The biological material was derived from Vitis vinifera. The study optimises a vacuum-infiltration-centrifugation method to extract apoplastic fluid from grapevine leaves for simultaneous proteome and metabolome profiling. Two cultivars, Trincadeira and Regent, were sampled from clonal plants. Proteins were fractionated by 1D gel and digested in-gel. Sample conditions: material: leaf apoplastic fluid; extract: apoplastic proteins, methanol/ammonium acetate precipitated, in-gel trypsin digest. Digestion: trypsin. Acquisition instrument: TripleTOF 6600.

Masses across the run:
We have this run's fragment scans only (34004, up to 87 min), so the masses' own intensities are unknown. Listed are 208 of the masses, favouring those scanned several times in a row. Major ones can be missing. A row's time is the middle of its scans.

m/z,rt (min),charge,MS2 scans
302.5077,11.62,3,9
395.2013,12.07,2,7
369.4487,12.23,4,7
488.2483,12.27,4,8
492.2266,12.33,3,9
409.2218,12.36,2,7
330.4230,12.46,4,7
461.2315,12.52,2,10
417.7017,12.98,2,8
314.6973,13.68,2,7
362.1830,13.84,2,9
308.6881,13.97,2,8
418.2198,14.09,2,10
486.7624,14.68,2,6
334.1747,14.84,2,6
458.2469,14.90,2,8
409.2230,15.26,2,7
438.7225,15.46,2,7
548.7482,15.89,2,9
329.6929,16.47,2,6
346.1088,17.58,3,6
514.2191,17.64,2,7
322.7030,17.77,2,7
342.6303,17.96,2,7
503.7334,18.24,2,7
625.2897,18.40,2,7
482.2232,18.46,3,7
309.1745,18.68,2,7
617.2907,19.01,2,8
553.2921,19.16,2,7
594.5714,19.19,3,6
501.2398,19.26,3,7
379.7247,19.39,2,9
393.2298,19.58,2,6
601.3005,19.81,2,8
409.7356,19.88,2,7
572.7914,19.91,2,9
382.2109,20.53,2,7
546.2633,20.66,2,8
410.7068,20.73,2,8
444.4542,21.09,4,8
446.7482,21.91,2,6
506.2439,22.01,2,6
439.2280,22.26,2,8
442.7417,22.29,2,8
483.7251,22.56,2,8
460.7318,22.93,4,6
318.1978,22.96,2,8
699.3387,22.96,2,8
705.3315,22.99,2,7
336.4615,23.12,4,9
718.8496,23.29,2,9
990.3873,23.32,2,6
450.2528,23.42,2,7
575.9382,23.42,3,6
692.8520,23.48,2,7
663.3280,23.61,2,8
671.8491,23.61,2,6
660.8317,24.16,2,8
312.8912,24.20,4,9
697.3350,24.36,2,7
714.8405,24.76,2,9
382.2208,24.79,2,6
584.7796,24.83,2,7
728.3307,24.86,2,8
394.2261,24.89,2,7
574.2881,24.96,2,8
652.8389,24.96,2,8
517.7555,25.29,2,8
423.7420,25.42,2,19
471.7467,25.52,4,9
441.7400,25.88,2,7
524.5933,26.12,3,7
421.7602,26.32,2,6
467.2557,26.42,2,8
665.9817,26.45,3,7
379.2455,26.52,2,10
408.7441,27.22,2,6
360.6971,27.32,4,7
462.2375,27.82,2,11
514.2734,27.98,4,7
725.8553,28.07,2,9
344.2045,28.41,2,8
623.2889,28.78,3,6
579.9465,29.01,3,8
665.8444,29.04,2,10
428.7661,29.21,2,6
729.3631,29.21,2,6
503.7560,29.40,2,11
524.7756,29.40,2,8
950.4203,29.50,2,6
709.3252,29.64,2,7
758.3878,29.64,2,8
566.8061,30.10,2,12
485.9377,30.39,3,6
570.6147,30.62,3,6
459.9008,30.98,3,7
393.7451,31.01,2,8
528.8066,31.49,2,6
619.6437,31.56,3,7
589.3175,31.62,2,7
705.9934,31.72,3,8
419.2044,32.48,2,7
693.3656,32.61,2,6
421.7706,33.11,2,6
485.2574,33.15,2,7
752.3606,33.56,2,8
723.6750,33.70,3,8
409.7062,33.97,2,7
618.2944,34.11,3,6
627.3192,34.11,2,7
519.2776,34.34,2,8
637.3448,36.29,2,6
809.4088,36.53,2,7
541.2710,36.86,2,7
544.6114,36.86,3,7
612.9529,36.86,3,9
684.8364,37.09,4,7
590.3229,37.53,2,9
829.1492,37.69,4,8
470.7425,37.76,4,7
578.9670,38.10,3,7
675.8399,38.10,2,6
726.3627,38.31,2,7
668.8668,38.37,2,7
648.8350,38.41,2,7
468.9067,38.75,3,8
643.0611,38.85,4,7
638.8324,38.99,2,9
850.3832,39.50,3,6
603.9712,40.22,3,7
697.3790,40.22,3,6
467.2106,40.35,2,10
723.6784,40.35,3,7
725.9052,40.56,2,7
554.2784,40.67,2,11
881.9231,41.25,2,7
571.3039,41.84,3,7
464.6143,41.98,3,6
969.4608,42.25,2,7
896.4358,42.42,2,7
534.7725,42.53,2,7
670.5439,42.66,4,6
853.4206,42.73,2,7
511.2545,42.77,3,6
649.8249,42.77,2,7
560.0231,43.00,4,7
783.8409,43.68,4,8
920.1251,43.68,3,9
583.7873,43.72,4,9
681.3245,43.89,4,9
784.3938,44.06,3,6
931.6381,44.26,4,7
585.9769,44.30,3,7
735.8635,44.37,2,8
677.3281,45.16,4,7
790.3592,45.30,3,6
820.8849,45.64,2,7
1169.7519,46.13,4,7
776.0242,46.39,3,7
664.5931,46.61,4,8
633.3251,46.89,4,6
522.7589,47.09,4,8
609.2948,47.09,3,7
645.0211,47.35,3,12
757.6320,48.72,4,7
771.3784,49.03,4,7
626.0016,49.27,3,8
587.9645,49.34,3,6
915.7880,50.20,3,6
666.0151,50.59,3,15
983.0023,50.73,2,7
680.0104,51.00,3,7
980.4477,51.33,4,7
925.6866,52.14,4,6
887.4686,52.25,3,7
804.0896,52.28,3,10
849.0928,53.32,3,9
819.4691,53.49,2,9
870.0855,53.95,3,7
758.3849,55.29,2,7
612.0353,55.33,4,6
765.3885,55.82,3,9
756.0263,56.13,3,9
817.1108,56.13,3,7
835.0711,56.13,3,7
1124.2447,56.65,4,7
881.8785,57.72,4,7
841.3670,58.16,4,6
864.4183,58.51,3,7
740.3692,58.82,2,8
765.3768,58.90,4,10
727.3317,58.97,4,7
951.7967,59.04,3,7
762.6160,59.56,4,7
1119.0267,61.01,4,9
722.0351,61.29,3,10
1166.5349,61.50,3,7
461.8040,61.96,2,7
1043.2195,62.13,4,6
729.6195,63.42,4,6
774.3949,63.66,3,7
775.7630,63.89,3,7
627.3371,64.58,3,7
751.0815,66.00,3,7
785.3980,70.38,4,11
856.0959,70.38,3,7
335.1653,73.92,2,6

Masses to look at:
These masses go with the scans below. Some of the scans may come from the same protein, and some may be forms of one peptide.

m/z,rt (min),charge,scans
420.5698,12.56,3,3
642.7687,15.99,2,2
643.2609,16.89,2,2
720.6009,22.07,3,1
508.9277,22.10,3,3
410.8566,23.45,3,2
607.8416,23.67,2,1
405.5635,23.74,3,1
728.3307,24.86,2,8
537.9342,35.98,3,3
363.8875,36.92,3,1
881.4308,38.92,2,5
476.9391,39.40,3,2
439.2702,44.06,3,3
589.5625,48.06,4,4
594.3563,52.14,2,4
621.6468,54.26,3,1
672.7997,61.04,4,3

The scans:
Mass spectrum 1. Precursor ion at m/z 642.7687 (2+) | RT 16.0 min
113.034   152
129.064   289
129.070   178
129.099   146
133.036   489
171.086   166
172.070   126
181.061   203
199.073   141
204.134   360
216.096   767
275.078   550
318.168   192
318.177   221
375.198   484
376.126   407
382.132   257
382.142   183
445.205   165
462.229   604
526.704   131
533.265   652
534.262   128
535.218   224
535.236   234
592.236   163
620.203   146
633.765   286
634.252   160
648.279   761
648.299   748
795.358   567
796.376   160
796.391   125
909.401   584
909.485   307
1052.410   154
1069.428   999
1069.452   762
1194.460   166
ID: TNC(cam)NFDASGNGK
Certainty: very strong
From: Thaumatin-like protein (Tl3, Q7XAU7)
Fragment matches: 204.134 is y2+ +GK | 318.177 is y3+ +N | 375.198 is y4+ +G | 462.229 is y5+ +S | 533.265 is y6+ +A | 648.299 is y7+ +D | 795.358 is y8+ +F | 909.401 is y9+ +N | 1069.428 is y10+ +C(cam) | 535.218 is y10++ | 592.236 is y11++ +N | 216.096 is b2+ +TN | 376.126 is b3+ +C(cam) | 129.099 is y1-H2O+ | 445.205 is y5-NH3+ | 1052.410 is y10-NH3+ | 526.704 is y10-NH3++ | 199.073 is b2-NH3+ | 620.203 is b5-NH3+ | 633.765 is p-H2O++ | 634.252 is p-NH3++ | 172.070 is int(GN) | 275.078 is int(NC(cam)) | 534.262 is y6+ iso1

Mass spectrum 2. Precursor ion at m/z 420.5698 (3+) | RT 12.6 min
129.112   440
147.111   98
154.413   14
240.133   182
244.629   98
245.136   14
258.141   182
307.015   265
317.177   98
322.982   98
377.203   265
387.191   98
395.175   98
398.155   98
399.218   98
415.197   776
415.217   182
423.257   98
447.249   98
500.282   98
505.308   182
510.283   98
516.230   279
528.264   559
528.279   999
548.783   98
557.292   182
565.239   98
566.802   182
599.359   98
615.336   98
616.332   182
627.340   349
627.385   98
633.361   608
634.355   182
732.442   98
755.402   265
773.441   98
ID: REELVQKTEK
Certainty: very strong
From: Thioredoxin H-type (TRXH, A0A438K236)
Fragment matches: 147.111 is y1+ +K | 377.203 is y3+ +TE | 505.308 is y4+ +K | 633.361 is y5+ +Q | 317.177 is y5++ | 732.442 is y6+ +V | 423.257 is y7++ +L | 415.197 is b3+ +REE | 528.279 is b4+ +L | 627.340 is b5+ +V | 755.402 is b6+ +Q | 557.292 is b9++ +KTE | 258.141 is y2-H2O+ | 615.336 is y5-H2O+ | 616.332 is y5-NH3+ | 398.155 is b3-NH3+ | 510.283 is b4-H2O+ | 548.783 is b9-NH3++ | 129.112 is a1+ | 387.191 is a3+ | 500.282 is a4+ | 599.359 is a5+ | 634.355 is y5+ iso1

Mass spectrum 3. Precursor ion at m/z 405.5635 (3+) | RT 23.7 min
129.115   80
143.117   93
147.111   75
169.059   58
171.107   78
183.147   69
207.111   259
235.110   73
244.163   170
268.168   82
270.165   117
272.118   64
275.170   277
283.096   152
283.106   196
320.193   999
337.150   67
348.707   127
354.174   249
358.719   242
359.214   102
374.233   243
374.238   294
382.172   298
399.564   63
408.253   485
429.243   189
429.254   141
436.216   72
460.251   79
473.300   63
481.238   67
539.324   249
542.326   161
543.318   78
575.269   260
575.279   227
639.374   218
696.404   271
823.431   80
ID: EGNVVDKVVGAK
Certainty: very strong
From: Thioredoxin H-type (TRXH, A0A438K236)
Fragment matches: 147.111 is y1+ +K | 275.170 is y3+ +GA | 374.238 is y4+ +V | 473.300 is y5+ +V | 358.719 is y7++ +DK | 408.253 is y8++ +V | 543.318 is y11++ +GNV | 169.059 is b2-H2O+ | 283.106 is b3-H2O+ | 382.172 is b4-H2O+ | 481.238 is b5-H2O+ | 823.431 is b8-H2O+ | 399.564 is p-H2O+++ | 359.214 is y7++ iso1

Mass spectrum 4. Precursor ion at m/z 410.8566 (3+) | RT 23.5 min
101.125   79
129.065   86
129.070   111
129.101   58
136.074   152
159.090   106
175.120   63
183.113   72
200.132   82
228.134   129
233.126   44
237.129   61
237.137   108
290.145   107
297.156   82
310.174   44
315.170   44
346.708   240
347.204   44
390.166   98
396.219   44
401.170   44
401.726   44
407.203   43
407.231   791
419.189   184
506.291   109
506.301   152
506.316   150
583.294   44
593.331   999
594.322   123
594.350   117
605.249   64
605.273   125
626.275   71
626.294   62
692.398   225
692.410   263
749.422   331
ID: VHPEYWEDR
Certainty: very strong
From: Beta-galactosidase (VIT_09s0002g02290, D7U012)
Fragment matches: 175.120 is y1+ +R | 290.145 is y2+ +D | 419.189 is y3+ +E | 605.273 is y4+ +W | 237.137 is b2+ +VH | 626.294 is b5+ +PEY | 401.170 is y3-H2O+ | 136.074 is immonium Y | 159.090 is immonium W

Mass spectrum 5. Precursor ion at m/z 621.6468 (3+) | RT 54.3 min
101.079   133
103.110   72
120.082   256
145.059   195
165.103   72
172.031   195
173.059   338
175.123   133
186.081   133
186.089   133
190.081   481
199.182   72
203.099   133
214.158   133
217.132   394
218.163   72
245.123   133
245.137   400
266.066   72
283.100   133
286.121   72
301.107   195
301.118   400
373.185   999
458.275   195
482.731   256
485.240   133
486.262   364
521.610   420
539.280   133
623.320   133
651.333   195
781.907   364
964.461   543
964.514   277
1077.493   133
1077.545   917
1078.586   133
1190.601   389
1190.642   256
ID: DGQPFQIIGGDLHYFR
Certainty: strong
From: Beta-galactosidase (VIT_09s0002g02290, D7U012)
Fragment matches: 175.123 is y1+ +R | 485.240 is y3+ +YF | 964.461 is y8+ | 482.731 is y8++ | 1077.545 is y9+ +I | 539.280 is y9++ | 1190.642 is y10+ +I | 781.907 is y13++ +PFQ | 521.610 is y13+++ | 173.059 is b2+ +DG | 301.118 is b3+ +Q | 651.333 is y11-NH3++ | 283.100 is b3-H2O+ | 145.059 is a2+ | 186.089 is int(GQ) | 373.185 is int(QPF) | 120.082 is immonium F

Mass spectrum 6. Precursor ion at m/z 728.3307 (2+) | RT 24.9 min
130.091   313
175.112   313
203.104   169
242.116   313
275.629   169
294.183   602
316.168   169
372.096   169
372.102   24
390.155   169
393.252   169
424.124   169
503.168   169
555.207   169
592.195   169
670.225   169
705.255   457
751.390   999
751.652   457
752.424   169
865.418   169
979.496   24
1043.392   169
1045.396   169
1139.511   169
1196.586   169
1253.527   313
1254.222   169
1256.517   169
ID: TTGGC(cam)NNPC(cam)TVFK
Certainty: strong
From: Thaumatin-like protein (Tl3, Q7XAU7)
Fragment matches: 294.183 is y2+ +FK | 393.252 is y3+ +V | 751.390 is y6+ +PC(cam)T | 865.418 is y7+ +N | 979.496 is y8+ +N | 1139.511 is y9+ +C(cam) | 1253.527 is y11+ +GG | 203.104 is b2+ +TT | 705.255 is b7+ | 130.091 is y1-NH3+ | 242.116 is b3-H2O+ | 1045.396 is b10-H2O+ | 175.112 is a2+

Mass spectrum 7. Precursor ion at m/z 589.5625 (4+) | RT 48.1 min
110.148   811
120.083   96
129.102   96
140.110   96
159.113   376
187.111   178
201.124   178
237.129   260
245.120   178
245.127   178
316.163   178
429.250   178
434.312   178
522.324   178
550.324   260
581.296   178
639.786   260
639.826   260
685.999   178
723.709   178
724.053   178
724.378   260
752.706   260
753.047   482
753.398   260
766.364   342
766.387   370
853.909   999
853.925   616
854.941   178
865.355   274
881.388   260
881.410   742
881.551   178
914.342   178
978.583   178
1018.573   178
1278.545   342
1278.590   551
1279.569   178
ID: VSLIVHPFALPYHDNAFATSR
Certainty: strong
From: Uncharacterized protein (CK203_005555, A0A438K4I5)
Fragment matches: 581.296 is y5+ | 766.387 is y7+ +NA | 881.410 is y8+ +D | 1278.590 is y11+ +PYH | 639.786 is y11++ | 853.925 is y15++ | 685.999 is y18+++ +IVH | 723.709 is y19+++ +L | 752.706 is y20+++ +S | 187.111 is b2+ +VS | 245.127 is y2-NH3+ | 159.113 is a2+ | 316.163 is int(PFA) | 429.250 is int(PFAL) | 120.083 is immonium F | 724.053 is y19+++ iso1 | 724.378 is y19+++ iso2 | 753.047 is y20+++ iso1

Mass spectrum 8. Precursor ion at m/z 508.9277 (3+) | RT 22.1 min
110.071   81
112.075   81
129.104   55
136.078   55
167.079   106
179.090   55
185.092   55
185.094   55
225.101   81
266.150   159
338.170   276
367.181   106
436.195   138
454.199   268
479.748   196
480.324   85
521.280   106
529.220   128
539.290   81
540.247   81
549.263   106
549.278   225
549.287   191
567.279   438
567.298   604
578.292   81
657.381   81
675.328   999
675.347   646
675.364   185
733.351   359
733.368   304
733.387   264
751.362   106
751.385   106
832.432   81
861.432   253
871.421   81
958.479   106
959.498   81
ID: HSAASLPSVPSNTEK
Certainty: very strong
From: Beta-galactosidase (VIT_09s0002g02290, D7U012)
Fragment matches: 578.292 is y5+ | 675.328 is y6+ +P | 338.170 is y6++ | 861.432 is y8+ +SV | 958.479 is y9+ +P | 479.748 is y9++ | 225.101 is b2+ +HS | 367.181 is b4+ +AA | 454.199 is b5+ +S | 567.279 is b6+ +L | 751.385 is b8+ +PS | 129.104 is y1-H2O+ | 436.195 is b5-H2O+ | 549.278 is b6-H2O+ | 733.368 is b8-H2O+ | 832.432 is b9-H2O+ | 539.290 is a6+ | 167.079 is int(PS-H2O) | 185.092 is int(PS) | 529.220 is int(PSNTE) | 110.071 is immonium H | 959.498 is y9+ iso1

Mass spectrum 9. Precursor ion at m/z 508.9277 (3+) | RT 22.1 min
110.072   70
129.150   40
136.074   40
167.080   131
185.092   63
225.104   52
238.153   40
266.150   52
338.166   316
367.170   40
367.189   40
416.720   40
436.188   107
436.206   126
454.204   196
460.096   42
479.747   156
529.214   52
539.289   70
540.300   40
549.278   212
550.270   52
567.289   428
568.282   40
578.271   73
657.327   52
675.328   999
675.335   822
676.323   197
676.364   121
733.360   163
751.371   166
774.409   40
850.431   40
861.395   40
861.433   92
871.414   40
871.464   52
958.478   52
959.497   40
The same precursor as scan 8 and at about the same time. Shared peaks include that scan's b5+, b6+, b8+, y6+, y6++, y8+, y9+ and y9++.
ID: HSAASLPSVPSNTEK
Certainty: very strong
From: Beta-galactosidase (VIT_09s0002g02290, D7U012)
Fragment matches: 578.271 is y5+ | 675.328 is y6+ +P | 338.166 is y6++ | 774.409 is y7+ +V | 861.433 is y8+ +S | 958.478 is y9+ +P | 479.747 is y9++ | 225.104 is b2+ +HS | 367.170 is b4+ +AA | 454.204 is b5+ +S | 567.289 is b6+ +L | 751.371 is b8+ +PS | 850.431 is b9+ +V | 657.327 is y6-H2O+ | 436.188 is b5-H2O+ | 549.278 is b6-H2O+ | 733.360 is b8-H2O+ | 367.189 is b8-H2O++ | 416.720 is b9-H2O++ | 539.289 is a6+ | 167.080 is int(PS-H2O) | 185.092 is int(PS) | 110.072 is immonium H | 540.300 is a6+ iso1 | 676.323 is y6+ iso1 | 959.497 is y9+ iso1

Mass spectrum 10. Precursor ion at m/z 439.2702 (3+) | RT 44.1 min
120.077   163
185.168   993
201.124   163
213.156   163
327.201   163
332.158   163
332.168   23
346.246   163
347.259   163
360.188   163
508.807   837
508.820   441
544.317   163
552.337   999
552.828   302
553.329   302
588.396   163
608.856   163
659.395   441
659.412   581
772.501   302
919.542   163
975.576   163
ID: VISPFLAELAKK
Certainty: very strong
From: Thioredoxin H-type (TRXH, A0A438K236)
Fragment matches: 346.246 is y3+ +AKK | 659.412 is y6+ +AEL | 772.501 is y7+ +L | 919.542 is y8+ +F | 508.807 is y9++ +P | 552.337 is y10++ +S | 608.856 is y11++ +I | 213.156 is b2+ +VI | 544.317 is b5+ +SPF | 185.168 is a2+ | 201.124 is int(IS) | 332.158 is int(SPF)

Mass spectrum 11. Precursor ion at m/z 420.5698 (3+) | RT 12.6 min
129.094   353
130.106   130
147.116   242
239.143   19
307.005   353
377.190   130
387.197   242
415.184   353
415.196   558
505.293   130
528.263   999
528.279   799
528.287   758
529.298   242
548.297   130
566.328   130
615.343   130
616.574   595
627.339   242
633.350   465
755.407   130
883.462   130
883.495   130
The same precursor as scan 2 and at about the same time. Recurring here: scan 2's b3+, b4+, b5+, b6+, y1+ and y5+.
ID: REELVQKTEK
Certainty: very strong
From: Thioredoxin H-type (TRXH, A0A438K236)
Fragment matches: 147.116 is y1+ +K | 377.190 is y3+ +TE | 505.293 is y4+ +K | 633.350 is y5+ +Q | 415.196 is b3+ +REE | 528.279 is b4+ +L | 627.339 is b5+ +V | 755.407 is b6+ +Q | 883.495 is b7+ +K | 615.343 is y5-H2O+ | 548.297 is b9-H2O++ | 387.197 is a3+

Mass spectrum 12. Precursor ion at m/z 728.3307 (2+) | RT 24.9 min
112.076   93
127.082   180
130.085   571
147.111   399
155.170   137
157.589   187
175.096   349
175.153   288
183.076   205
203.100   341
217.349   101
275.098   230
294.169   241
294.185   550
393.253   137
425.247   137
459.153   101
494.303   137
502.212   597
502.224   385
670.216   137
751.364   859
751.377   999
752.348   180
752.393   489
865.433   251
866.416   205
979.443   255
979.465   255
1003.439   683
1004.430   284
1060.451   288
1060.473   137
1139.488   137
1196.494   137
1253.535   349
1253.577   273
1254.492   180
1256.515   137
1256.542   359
The same precursor as scan 6 and at about the same time. Recurring here: that scan's b2+, y2+, y3+, y6+, y7+, y9+ and y11+.
ID: TTGGC(cam)NNPC(cam)TVFK
Certainty: strong
From: Thaumatin-like protein (Tl3, Q7XAU7)
Fragment matches: 147.111 is y1+ +K | 294.185 is y2+ +F | 393.253 is y3+ +V | 494.303 is y4+ +T | 751.377 is y6+ +PC(cam) | 865.433 is y7+ +N | 979.465 is y8+ +N | 1139.488 is y9+ +C(cam) | 1196.494 is y10+ +G | 1253.535 is y11+ +G | 203.100 is b2+ +TT | 130.085 is y1-NH3+ | 459.153 is b5-H2O+ | 752.393 is y6+ iso1

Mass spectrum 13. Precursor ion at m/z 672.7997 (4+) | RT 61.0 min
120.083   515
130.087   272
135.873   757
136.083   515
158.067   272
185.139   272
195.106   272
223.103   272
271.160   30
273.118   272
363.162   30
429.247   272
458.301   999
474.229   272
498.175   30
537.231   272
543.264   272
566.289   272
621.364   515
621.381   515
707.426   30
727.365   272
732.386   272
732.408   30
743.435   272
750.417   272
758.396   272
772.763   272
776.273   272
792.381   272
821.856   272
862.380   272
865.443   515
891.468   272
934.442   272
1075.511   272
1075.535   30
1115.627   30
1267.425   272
ID: unidentified

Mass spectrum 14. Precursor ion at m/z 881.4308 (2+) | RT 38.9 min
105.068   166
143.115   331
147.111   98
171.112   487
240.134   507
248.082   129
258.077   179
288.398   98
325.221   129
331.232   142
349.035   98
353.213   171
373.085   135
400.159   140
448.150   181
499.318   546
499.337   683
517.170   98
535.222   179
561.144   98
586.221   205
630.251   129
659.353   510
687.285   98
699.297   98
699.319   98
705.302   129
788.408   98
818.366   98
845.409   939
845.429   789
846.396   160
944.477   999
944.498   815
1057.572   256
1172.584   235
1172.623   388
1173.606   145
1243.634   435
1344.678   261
ID: GISC(cam)TADIVGEC(cam)PAALK
Certainty: very strong
From: Thaumatin-like protein (Tl3, Q7XAU7)
Fragment matches: 147.111 is y1+ +K | 331.232 is y3+ +AL | 499.318 is y5+ +PA | 659.353 is y6+ +C(cam) | 788.408 is y7+ +E | 845.409 is y8+ +G | 944.477 is y9+ +V | 1057.572 is y10+ +I | 1172.584 is y11+ +D | 1243.634 is y12+ +A | 1344.678 is y13+ +T | 171.112 is b2+ +GI | 705.302 is b7+ | 818.366 is b8+ +I | 240.134 is b3-H2O+ | 400.159 is b4-H2O+ | 687.285 is b7-H2O+ | 143.115 is a2+ | 353.213 is int(PAAL) | 448.150 is int(C(cam)TAD) | 1173.606 is y11+ iso1

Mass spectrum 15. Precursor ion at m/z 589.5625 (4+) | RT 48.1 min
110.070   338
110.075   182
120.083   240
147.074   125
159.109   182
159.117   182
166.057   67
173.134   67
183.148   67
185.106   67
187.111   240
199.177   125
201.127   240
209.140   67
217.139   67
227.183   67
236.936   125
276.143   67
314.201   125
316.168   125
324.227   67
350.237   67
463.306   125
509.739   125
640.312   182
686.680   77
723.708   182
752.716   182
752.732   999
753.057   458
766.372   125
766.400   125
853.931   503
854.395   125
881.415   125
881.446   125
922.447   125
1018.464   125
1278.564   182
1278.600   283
Same precursor as scan 7 and at about the same time. Shared peaks include that scan's b2+, y7+, y8+, y11+, y15++, y19+++ and y20+++.
ID: VSLIVHPFALPYHDNAFATSR
Certainty: strong
From: Uncharacterized protein (CK203_005555, A0A438K4I5)
Fragment matches: 766.372 is y7+ | 881.415 is y8+ +D | 1018.464 is y9+ +H | 509.739 is y9++ | 1278.600 is y11+ +PY | 853.931 is y15++ | 922.447 is y16++ +H | 723.708 is y19+++ +LIV | 752.716 is y20+++ +S | 187.111 is b2+ +VS | 159.117 is a2+ | 316.168 is int(PFA) | 463.306 is int(LIVH) | 110.070 is immonium H | 120.083 is immonium F | 753.057 is y20+++ iso1

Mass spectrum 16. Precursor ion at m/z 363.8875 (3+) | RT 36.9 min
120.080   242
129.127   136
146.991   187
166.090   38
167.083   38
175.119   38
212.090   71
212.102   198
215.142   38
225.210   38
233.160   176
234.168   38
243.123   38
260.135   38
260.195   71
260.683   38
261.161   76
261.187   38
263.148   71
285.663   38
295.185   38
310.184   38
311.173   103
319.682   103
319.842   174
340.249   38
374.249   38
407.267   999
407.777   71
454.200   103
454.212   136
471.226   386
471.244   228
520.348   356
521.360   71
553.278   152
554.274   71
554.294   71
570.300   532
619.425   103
ID: KMPNVIFLK
Certainty: very strong
From: Thioredoxin H-type (TRXH, A0A438K236)
Fragment matches: 260.195 is y2+ +LK | 407.267 is y3+ +F | 520.348 is y4+ +I | 260.683 is y4++ | 619.425 is y5+ +V | 260.135 is b2+ +KM | 471.244 is b4+ +PN | 570.300 is b5+ +V | 285.663 is b5++ | 243.123 is b2-NH3+ | 454.212 is b4-NH3+ | 553.278 is b5-NH3+ | 212.102 is int(PN) | 261.161 is int(IF) | 311.173 is int(PNV) | 374.249 is int(IFL) | 120.080 is immonium F | 521.360 is y4+ iso1 | 554.274 is b5-NH3+ iso1

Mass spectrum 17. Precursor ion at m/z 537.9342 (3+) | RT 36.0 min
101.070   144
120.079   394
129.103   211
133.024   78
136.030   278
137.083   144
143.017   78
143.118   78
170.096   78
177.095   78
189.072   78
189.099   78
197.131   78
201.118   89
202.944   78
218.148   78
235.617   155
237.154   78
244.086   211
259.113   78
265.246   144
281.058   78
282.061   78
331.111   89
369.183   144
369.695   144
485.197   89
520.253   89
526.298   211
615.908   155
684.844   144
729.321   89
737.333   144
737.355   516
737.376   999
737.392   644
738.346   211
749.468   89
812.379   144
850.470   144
ID: DQGSNLFIPNVHDR
Certainty: weak
From: Beta-galactosidase (VIT_09s0002g02290, D7U012), if the peptide is right
Fragment matches: 737.376 is y6+ | 369.183 is y6++ | 850.470 is y7+ +I | 684.844 is y12++ | 244.086 is b2+ +DQ | 101.070 is immonium Q | 120.079 is immonium F

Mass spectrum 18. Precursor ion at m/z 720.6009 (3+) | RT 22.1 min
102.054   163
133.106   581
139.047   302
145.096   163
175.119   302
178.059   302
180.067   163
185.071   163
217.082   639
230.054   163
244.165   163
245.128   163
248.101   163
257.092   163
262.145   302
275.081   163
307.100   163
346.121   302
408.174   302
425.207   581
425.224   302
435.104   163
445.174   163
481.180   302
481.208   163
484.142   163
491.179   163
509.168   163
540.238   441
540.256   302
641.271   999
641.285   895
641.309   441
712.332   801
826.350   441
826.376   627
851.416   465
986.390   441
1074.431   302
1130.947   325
ID: TDEYC(cam)C(cam)NSGSC(cam)NATDYSR
Certainty: very strong
From: Thaumatin-like protein (Tl3, Q7XAU7)
Fragment matches: 175.119 is y1+ +R | 262.145 is y2+ +S | 425.207 is y3+ +Y | 540.238 is y4+ +D | 641.285 is y5+ +T | 712.332 is y6+ +A | 826.376 is y7+ +N | 986.390 is y8+ +C(cam) | 217.082 is b2+ +TD | 346.121 is b3+ +E | 509.168 is b4+ +Y | 245.128 is y2-NH3+ | 408.174 is y3-NH3+ | 491.179 is b4-H2O+ | 275.081 is int(C(cam)N) | 435.104 is int(C(cam)C(cam)N) | 102.054 is immonium E

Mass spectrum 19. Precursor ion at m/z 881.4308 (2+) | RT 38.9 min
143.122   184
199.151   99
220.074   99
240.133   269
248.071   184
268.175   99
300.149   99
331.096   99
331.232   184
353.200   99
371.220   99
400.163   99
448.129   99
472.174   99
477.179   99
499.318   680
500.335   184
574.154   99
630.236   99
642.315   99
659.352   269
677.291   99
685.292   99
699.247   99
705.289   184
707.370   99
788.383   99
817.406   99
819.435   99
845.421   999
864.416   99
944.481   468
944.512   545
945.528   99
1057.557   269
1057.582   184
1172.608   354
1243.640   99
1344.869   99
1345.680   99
Same precursor as scan 14 and at about the same time. Shared peaks include that scan's y3+, y5+, y6+, y8+, y9+, y10+, y11+ and y12+.
ID: GISC(cam)TADIVGEC(cam)PAALK
Certainty: very strong
From: Thaumatin-like protein (Tl3, Q7XAU7)
Fragment matches: 331.232 is y3+ +ALK | 499.318 is y5+ +PA | 659.352 is y6+ +C(cam) | 788.383 is y7+ +E | 845.421 is y8+ +G | 944.481 is y9+ +V | 1057.582 is y10+ +I | 1172.608 is y11+ +D | 1243.640 is y12+ +A | 705.289 is b7+ | 642.315 is y6-NH3+ | 240.133 is b3-H2O+ | 400.163 is b4-H2O+ | 143.122 is a2+ | 677.291 is a7+ | 220.074 is int(SC(cam)-CO) | 248.071 is int(SC(cam))

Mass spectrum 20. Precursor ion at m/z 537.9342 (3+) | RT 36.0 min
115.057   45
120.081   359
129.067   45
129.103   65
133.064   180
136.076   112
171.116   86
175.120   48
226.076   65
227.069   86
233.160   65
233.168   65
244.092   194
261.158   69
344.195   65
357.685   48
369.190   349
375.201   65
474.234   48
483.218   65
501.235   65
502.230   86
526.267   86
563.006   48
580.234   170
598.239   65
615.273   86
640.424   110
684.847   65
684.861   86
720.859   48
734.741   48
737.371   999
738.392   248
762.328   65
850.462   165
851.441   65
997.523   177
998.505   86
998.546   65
ID: DQGSNLFIPNVHDR
Certainty: strong
From: Beta-galactosidase (VIT_09s0002g02290, D7U012)
Fragment matches: 175.120 is y1+ +R | 526.267 is y4+ +VHD | 737.371 is y6+ +PN | 369.190 is y6++ | 850.462 is y7+ +I | 997.523 is y8+ +F | 684.861 is y12++ | 244.092 is b2+ +DQ | 615.273 is b6+ | 762.328 is b7+ +F | 226.076 is b2-H2O+ | 227.069 is b2-NH3+ | 598.239 is b6-NH3+ | 233.168 is int(LF-CO) | 261.158 is int(LF) | 375.201 is int(NLF) | 120.081 is immonium F

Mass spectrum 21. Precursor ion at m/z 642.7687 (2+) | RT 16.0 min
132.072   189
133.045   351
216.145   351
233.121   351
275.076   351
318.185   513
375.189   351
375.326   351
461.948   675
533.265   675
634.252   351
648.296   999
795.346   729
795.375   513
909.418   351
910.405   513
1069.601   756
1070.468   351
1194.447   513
Same precursor as scan 1 and at about the same time. Shared peaks include scan 1's y3+, y4+, y6+, y7+, y8+ and y9+.
ID: TNC(cam)NFDASGNGK
Certainty: very strong
From: Thaumatin-like protein (Tl3, Q7XAU7)
Fragment matches: 318.185 is y3+ +NGK | 375.189 is y4+ +G | 533.265 is y6+ +AS | 648.296 is y7+ +D | 795.375 is y8+ +F | 909.418 is y9+ +N | 634.252 is p-NH3++ | 133.045 is immonium C(cam)

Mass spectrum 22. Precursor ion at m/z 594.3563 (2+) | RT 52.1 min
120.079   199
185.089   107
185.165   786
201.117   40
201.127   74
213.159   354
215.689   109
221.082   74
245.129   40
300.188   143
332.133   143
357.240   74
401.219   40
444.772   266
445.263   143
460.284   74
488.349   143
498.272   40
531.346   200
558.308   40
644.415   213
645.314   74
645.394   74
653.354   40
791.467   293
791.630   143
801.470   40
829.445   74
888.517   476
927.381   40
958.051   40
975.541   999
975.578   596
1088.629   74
Against scan 10, the neutral mass is about 128.09 Da lighter. Shared peaks include that scan's b2+. Shifted by that mass, divided by the ion's charge: scan 10's y7+ to 644.415 (y6+ here), y8+ to 791.467 (y7+ here), y9++ to 444.772 (y8++ here).
ID: VISPFLAELAK
Certainty: very strong
From: Thioredoxin H-type (TRXH, A0A438K236)
Fragment matches: 460.284 is y4+ | 644.415 is y6+ +LA | 791.467 is y7+ +F | 888.517 is y8+ +P | 444.772 is y8++ | 975.541 is y9+ +S | 1088.629 is y10+ +I | 213.159 is b2+ +VI | 300.188 is b3+ +S | 201.127 is y2-NH3+ | 185.165 is a2+ | 185.089 is int(SP) | 245.129 is int(PF) | 120.079 is immonium F

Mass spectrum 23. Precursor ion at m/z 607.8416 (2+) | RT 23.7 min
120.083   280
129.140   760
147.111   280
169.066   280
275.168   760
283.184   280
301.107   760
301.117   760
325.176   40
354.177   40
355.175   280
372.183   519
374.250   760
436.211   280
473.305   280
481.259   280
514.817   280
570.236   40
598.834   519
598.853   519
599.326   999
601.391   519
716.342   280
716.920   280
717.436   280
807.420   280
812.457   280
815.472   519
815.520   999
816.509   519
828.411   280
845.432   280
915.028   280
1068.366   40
Same neutral mass as scan 3, at another charge and at about the same time. Shared peaks include that scan's y1+, y3+ and y5+.
ID: EGNVVDKVVGAK
Certainty: very strong
From: Thioredoxin H-type (TRXH, A0A438K236)
Fragment matches: 147.111 is y1+ +K | 275.168 is y3+ +GA | 374.250 is y4+ +V | 473.305 is y5+ +V | 601.391 is y6+ +K | 815.520 is y8+ +VD | 514.817 is y10++ +NV | 301.117 is b3+ +EGN | 169.066 is b2-H2O+ | 481.259 is b5-H2O+ | 598.834 is p-H2O++ | 599.326 is p-NH3++

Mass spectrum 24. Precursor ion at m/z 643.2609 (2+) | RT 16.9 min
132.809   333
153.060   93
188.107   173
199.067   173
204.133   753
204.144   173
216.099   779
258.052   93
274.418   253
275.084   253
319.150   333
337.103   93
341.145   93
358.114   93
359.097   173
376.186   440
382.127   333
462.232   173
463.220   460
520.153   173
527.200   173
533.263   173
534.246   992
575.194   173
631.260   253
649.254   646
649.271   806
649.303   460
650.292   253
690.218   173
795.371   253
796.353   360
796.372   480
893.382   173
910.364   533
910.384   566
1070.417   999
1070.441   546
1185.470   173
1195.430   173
Against scan 1, the neutral mass is about 0.98 Da heavier. Shared peaks include scan 1's b2+ and y2+. Shifted by that mass: scan 1's y4+ to 376.186, y5+ to 463.220, y6+ to 534.246, y7+ to 649.271, y8+ to 796.353.
ID: TNC(cam)NFDASGN(deam)GK
Certainty: very strong
From: Thaumatin-like protein (Tl3, Q7XAU7)
Fragment matches: 204.133 is y2+ +GK | 319.150 is y3+ +N(deam) | 376.186 is y4+ +G | 463.220 is y5+ +S | 534.246 is y6+ +A | 649.271 is y7+ +D | 796.353 is y8+ +F | 910.384 is y9+ +N | 1070.417 is y10+ +C(cam) | 216.099 is b2+ +TN | 910.364 is b8+ | 631.260 is y7-H2O+ | 893.382 is y9-NH3+ | 527.200 is y10-NH3++ | 199.067 is b2-NH3+ | 358.114 is b3-H2O+ | 359.097 is b3-NH3+ | 188.107 is a2+ | 275.084 is int(NC(cam))

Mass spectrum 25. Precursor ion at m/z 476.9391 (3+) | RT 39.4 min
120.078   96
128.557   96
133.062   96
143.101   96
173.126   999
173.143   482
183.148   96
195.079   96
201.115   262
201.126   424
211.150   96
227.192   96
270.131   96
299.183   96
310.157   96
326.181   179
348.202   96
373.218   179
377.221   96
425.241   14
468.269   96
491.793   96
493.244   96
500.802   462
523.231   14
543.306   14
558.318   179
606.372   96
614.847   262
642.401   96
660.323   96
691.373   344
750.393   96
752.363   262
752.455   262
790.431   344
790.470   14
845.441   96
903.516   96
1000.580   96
ID: SILDPLVSDSVKR
Certainty: strong
From: Uncharacterized protein (CK203_005555, A0A438K4I5)
Fragment matches: 691.373 is y6+ | 790.431 is y7+ +V | 903.516 is y8+ +L | 1000.580 is y9+ +P | 500.802 is y9++ | 558.318 is y10++ +D | 614.847 is y11++ +L | 201.126 is b2+ +SI | 491.793 is y9-H2O++ | 173.126 is a2+ | 425.241 is int(DPLV)

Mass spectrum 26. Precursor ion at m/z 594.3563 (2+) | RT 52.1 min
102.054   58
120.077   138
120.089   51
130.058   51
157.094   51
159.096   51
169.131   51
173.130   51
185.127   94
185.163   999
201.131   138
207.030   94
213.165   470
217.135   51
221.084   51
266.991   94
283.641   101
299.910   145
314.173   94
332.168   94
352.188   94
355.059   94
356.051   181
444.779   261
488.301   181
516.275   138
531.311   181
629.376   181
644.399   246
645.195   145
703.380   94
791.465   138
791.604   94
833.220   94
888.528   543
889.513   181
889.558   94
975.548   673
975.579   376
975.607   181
Same precursor as scan 22 and at about the same time. Recurring here: that scan's b2+, y7+, y8+, y8++ and y9+.
ID: VISPFLAELAK
Certainty: very strong
From: Thioredoxin H-type (TRXH, A0A438K236)
Fragment matches: 531.311 is y5+ | 644.399 is y6+ +L | 791.465 is y7+ +F | 888.528 is y8+ +P | 444.779 is y8++ | 975.548 is y9+ +S | 213.165 is b2+ +VI | 201.131 is y2-NH3+ | 185.163 is a2+ | 185.127 is int(LA) | 314.173 is int(LAE) | 102.054 is immonium E

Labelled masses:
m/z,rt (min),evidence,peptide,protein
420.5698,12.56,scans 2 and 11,REELVQKTEK,TRXH
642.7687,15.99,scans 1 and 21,TNC(cam)NFDASGNGK,Tl3
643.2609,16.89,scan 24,TNC(cam)NFDASGN(deam)GK,Tl3
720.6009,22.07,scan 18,TDEYC(cam)C(cam)NSGSC(cam)NATDYSR,Tl3
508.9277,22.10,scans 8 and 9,HSAASLPSVPSNTEK,Beta-galactosidase (D7U012)
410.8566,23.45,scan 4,VHPEYWEDR,Beta-galactosidase (D7U012)
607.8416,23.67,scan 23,EGNVVDKVVGAK,TRXH
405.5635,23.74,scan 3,EGNVVDKVVGAK,TRXH
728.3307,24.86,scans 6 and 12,TTGGC(cam)NNPC(cam)TVFK,Tl3
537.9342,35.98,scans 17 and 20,DQGSNLFIPNVHDR,Beta-galactosidase (D7U012)
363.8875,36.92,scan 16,KMPNVIFLK,TRXH
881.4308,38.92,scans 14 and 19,GISC(cam)TADIVGEC(cam)PAALK,Tl3
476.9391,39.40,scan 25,SILDPLVSDSVKR,Uncharacterized protein (A0A438K4I5)
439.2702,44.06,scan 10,VISPFLAELAKK,TRXH
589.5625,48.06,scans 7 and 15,VSLIVHPFALPYHDNAFATSR,Uncharacterized protein (A0A438K4I5)
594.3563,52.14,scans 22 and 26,VISPFLAELAK,TRXH
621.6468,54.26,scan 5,DGQPFQIIGGDLHYFR,Beta-galactosidase (D7U012)
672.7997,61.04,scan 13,unknown,-

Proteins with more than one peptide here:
- Scans 1, 6, 12, 14, 18, 19, 21 and 24: 4 peptides of Thaumatin-like protein (Tl3, Q7XAU7). These scans cover residues 72-83 and 143-190 of its 225 residues.
- Scans 2, 3, 10, 11, 16, 22, 23 and 26: 5 peptides of Thioredoxin H-type (TRXH, A0A438K236). These scans cover residues 88-107 and 133-154 of its 158 residues.
- Scans 4, 5, 8, 9 and 20: 4 peptides of Beta-galactosidase (VIT_09s0002g02290, D7U012). These scans cover residues 85-109, 408-422 and 477-490 of its 708 residues. Scan 17 may belong here too.
- Scans 7, 15 and 25: 2 peptides of Uncharacterized protein (CK203_005555, A0A438K4I5). These scans cover residues 83-103 and 215-227 of its 234 residues.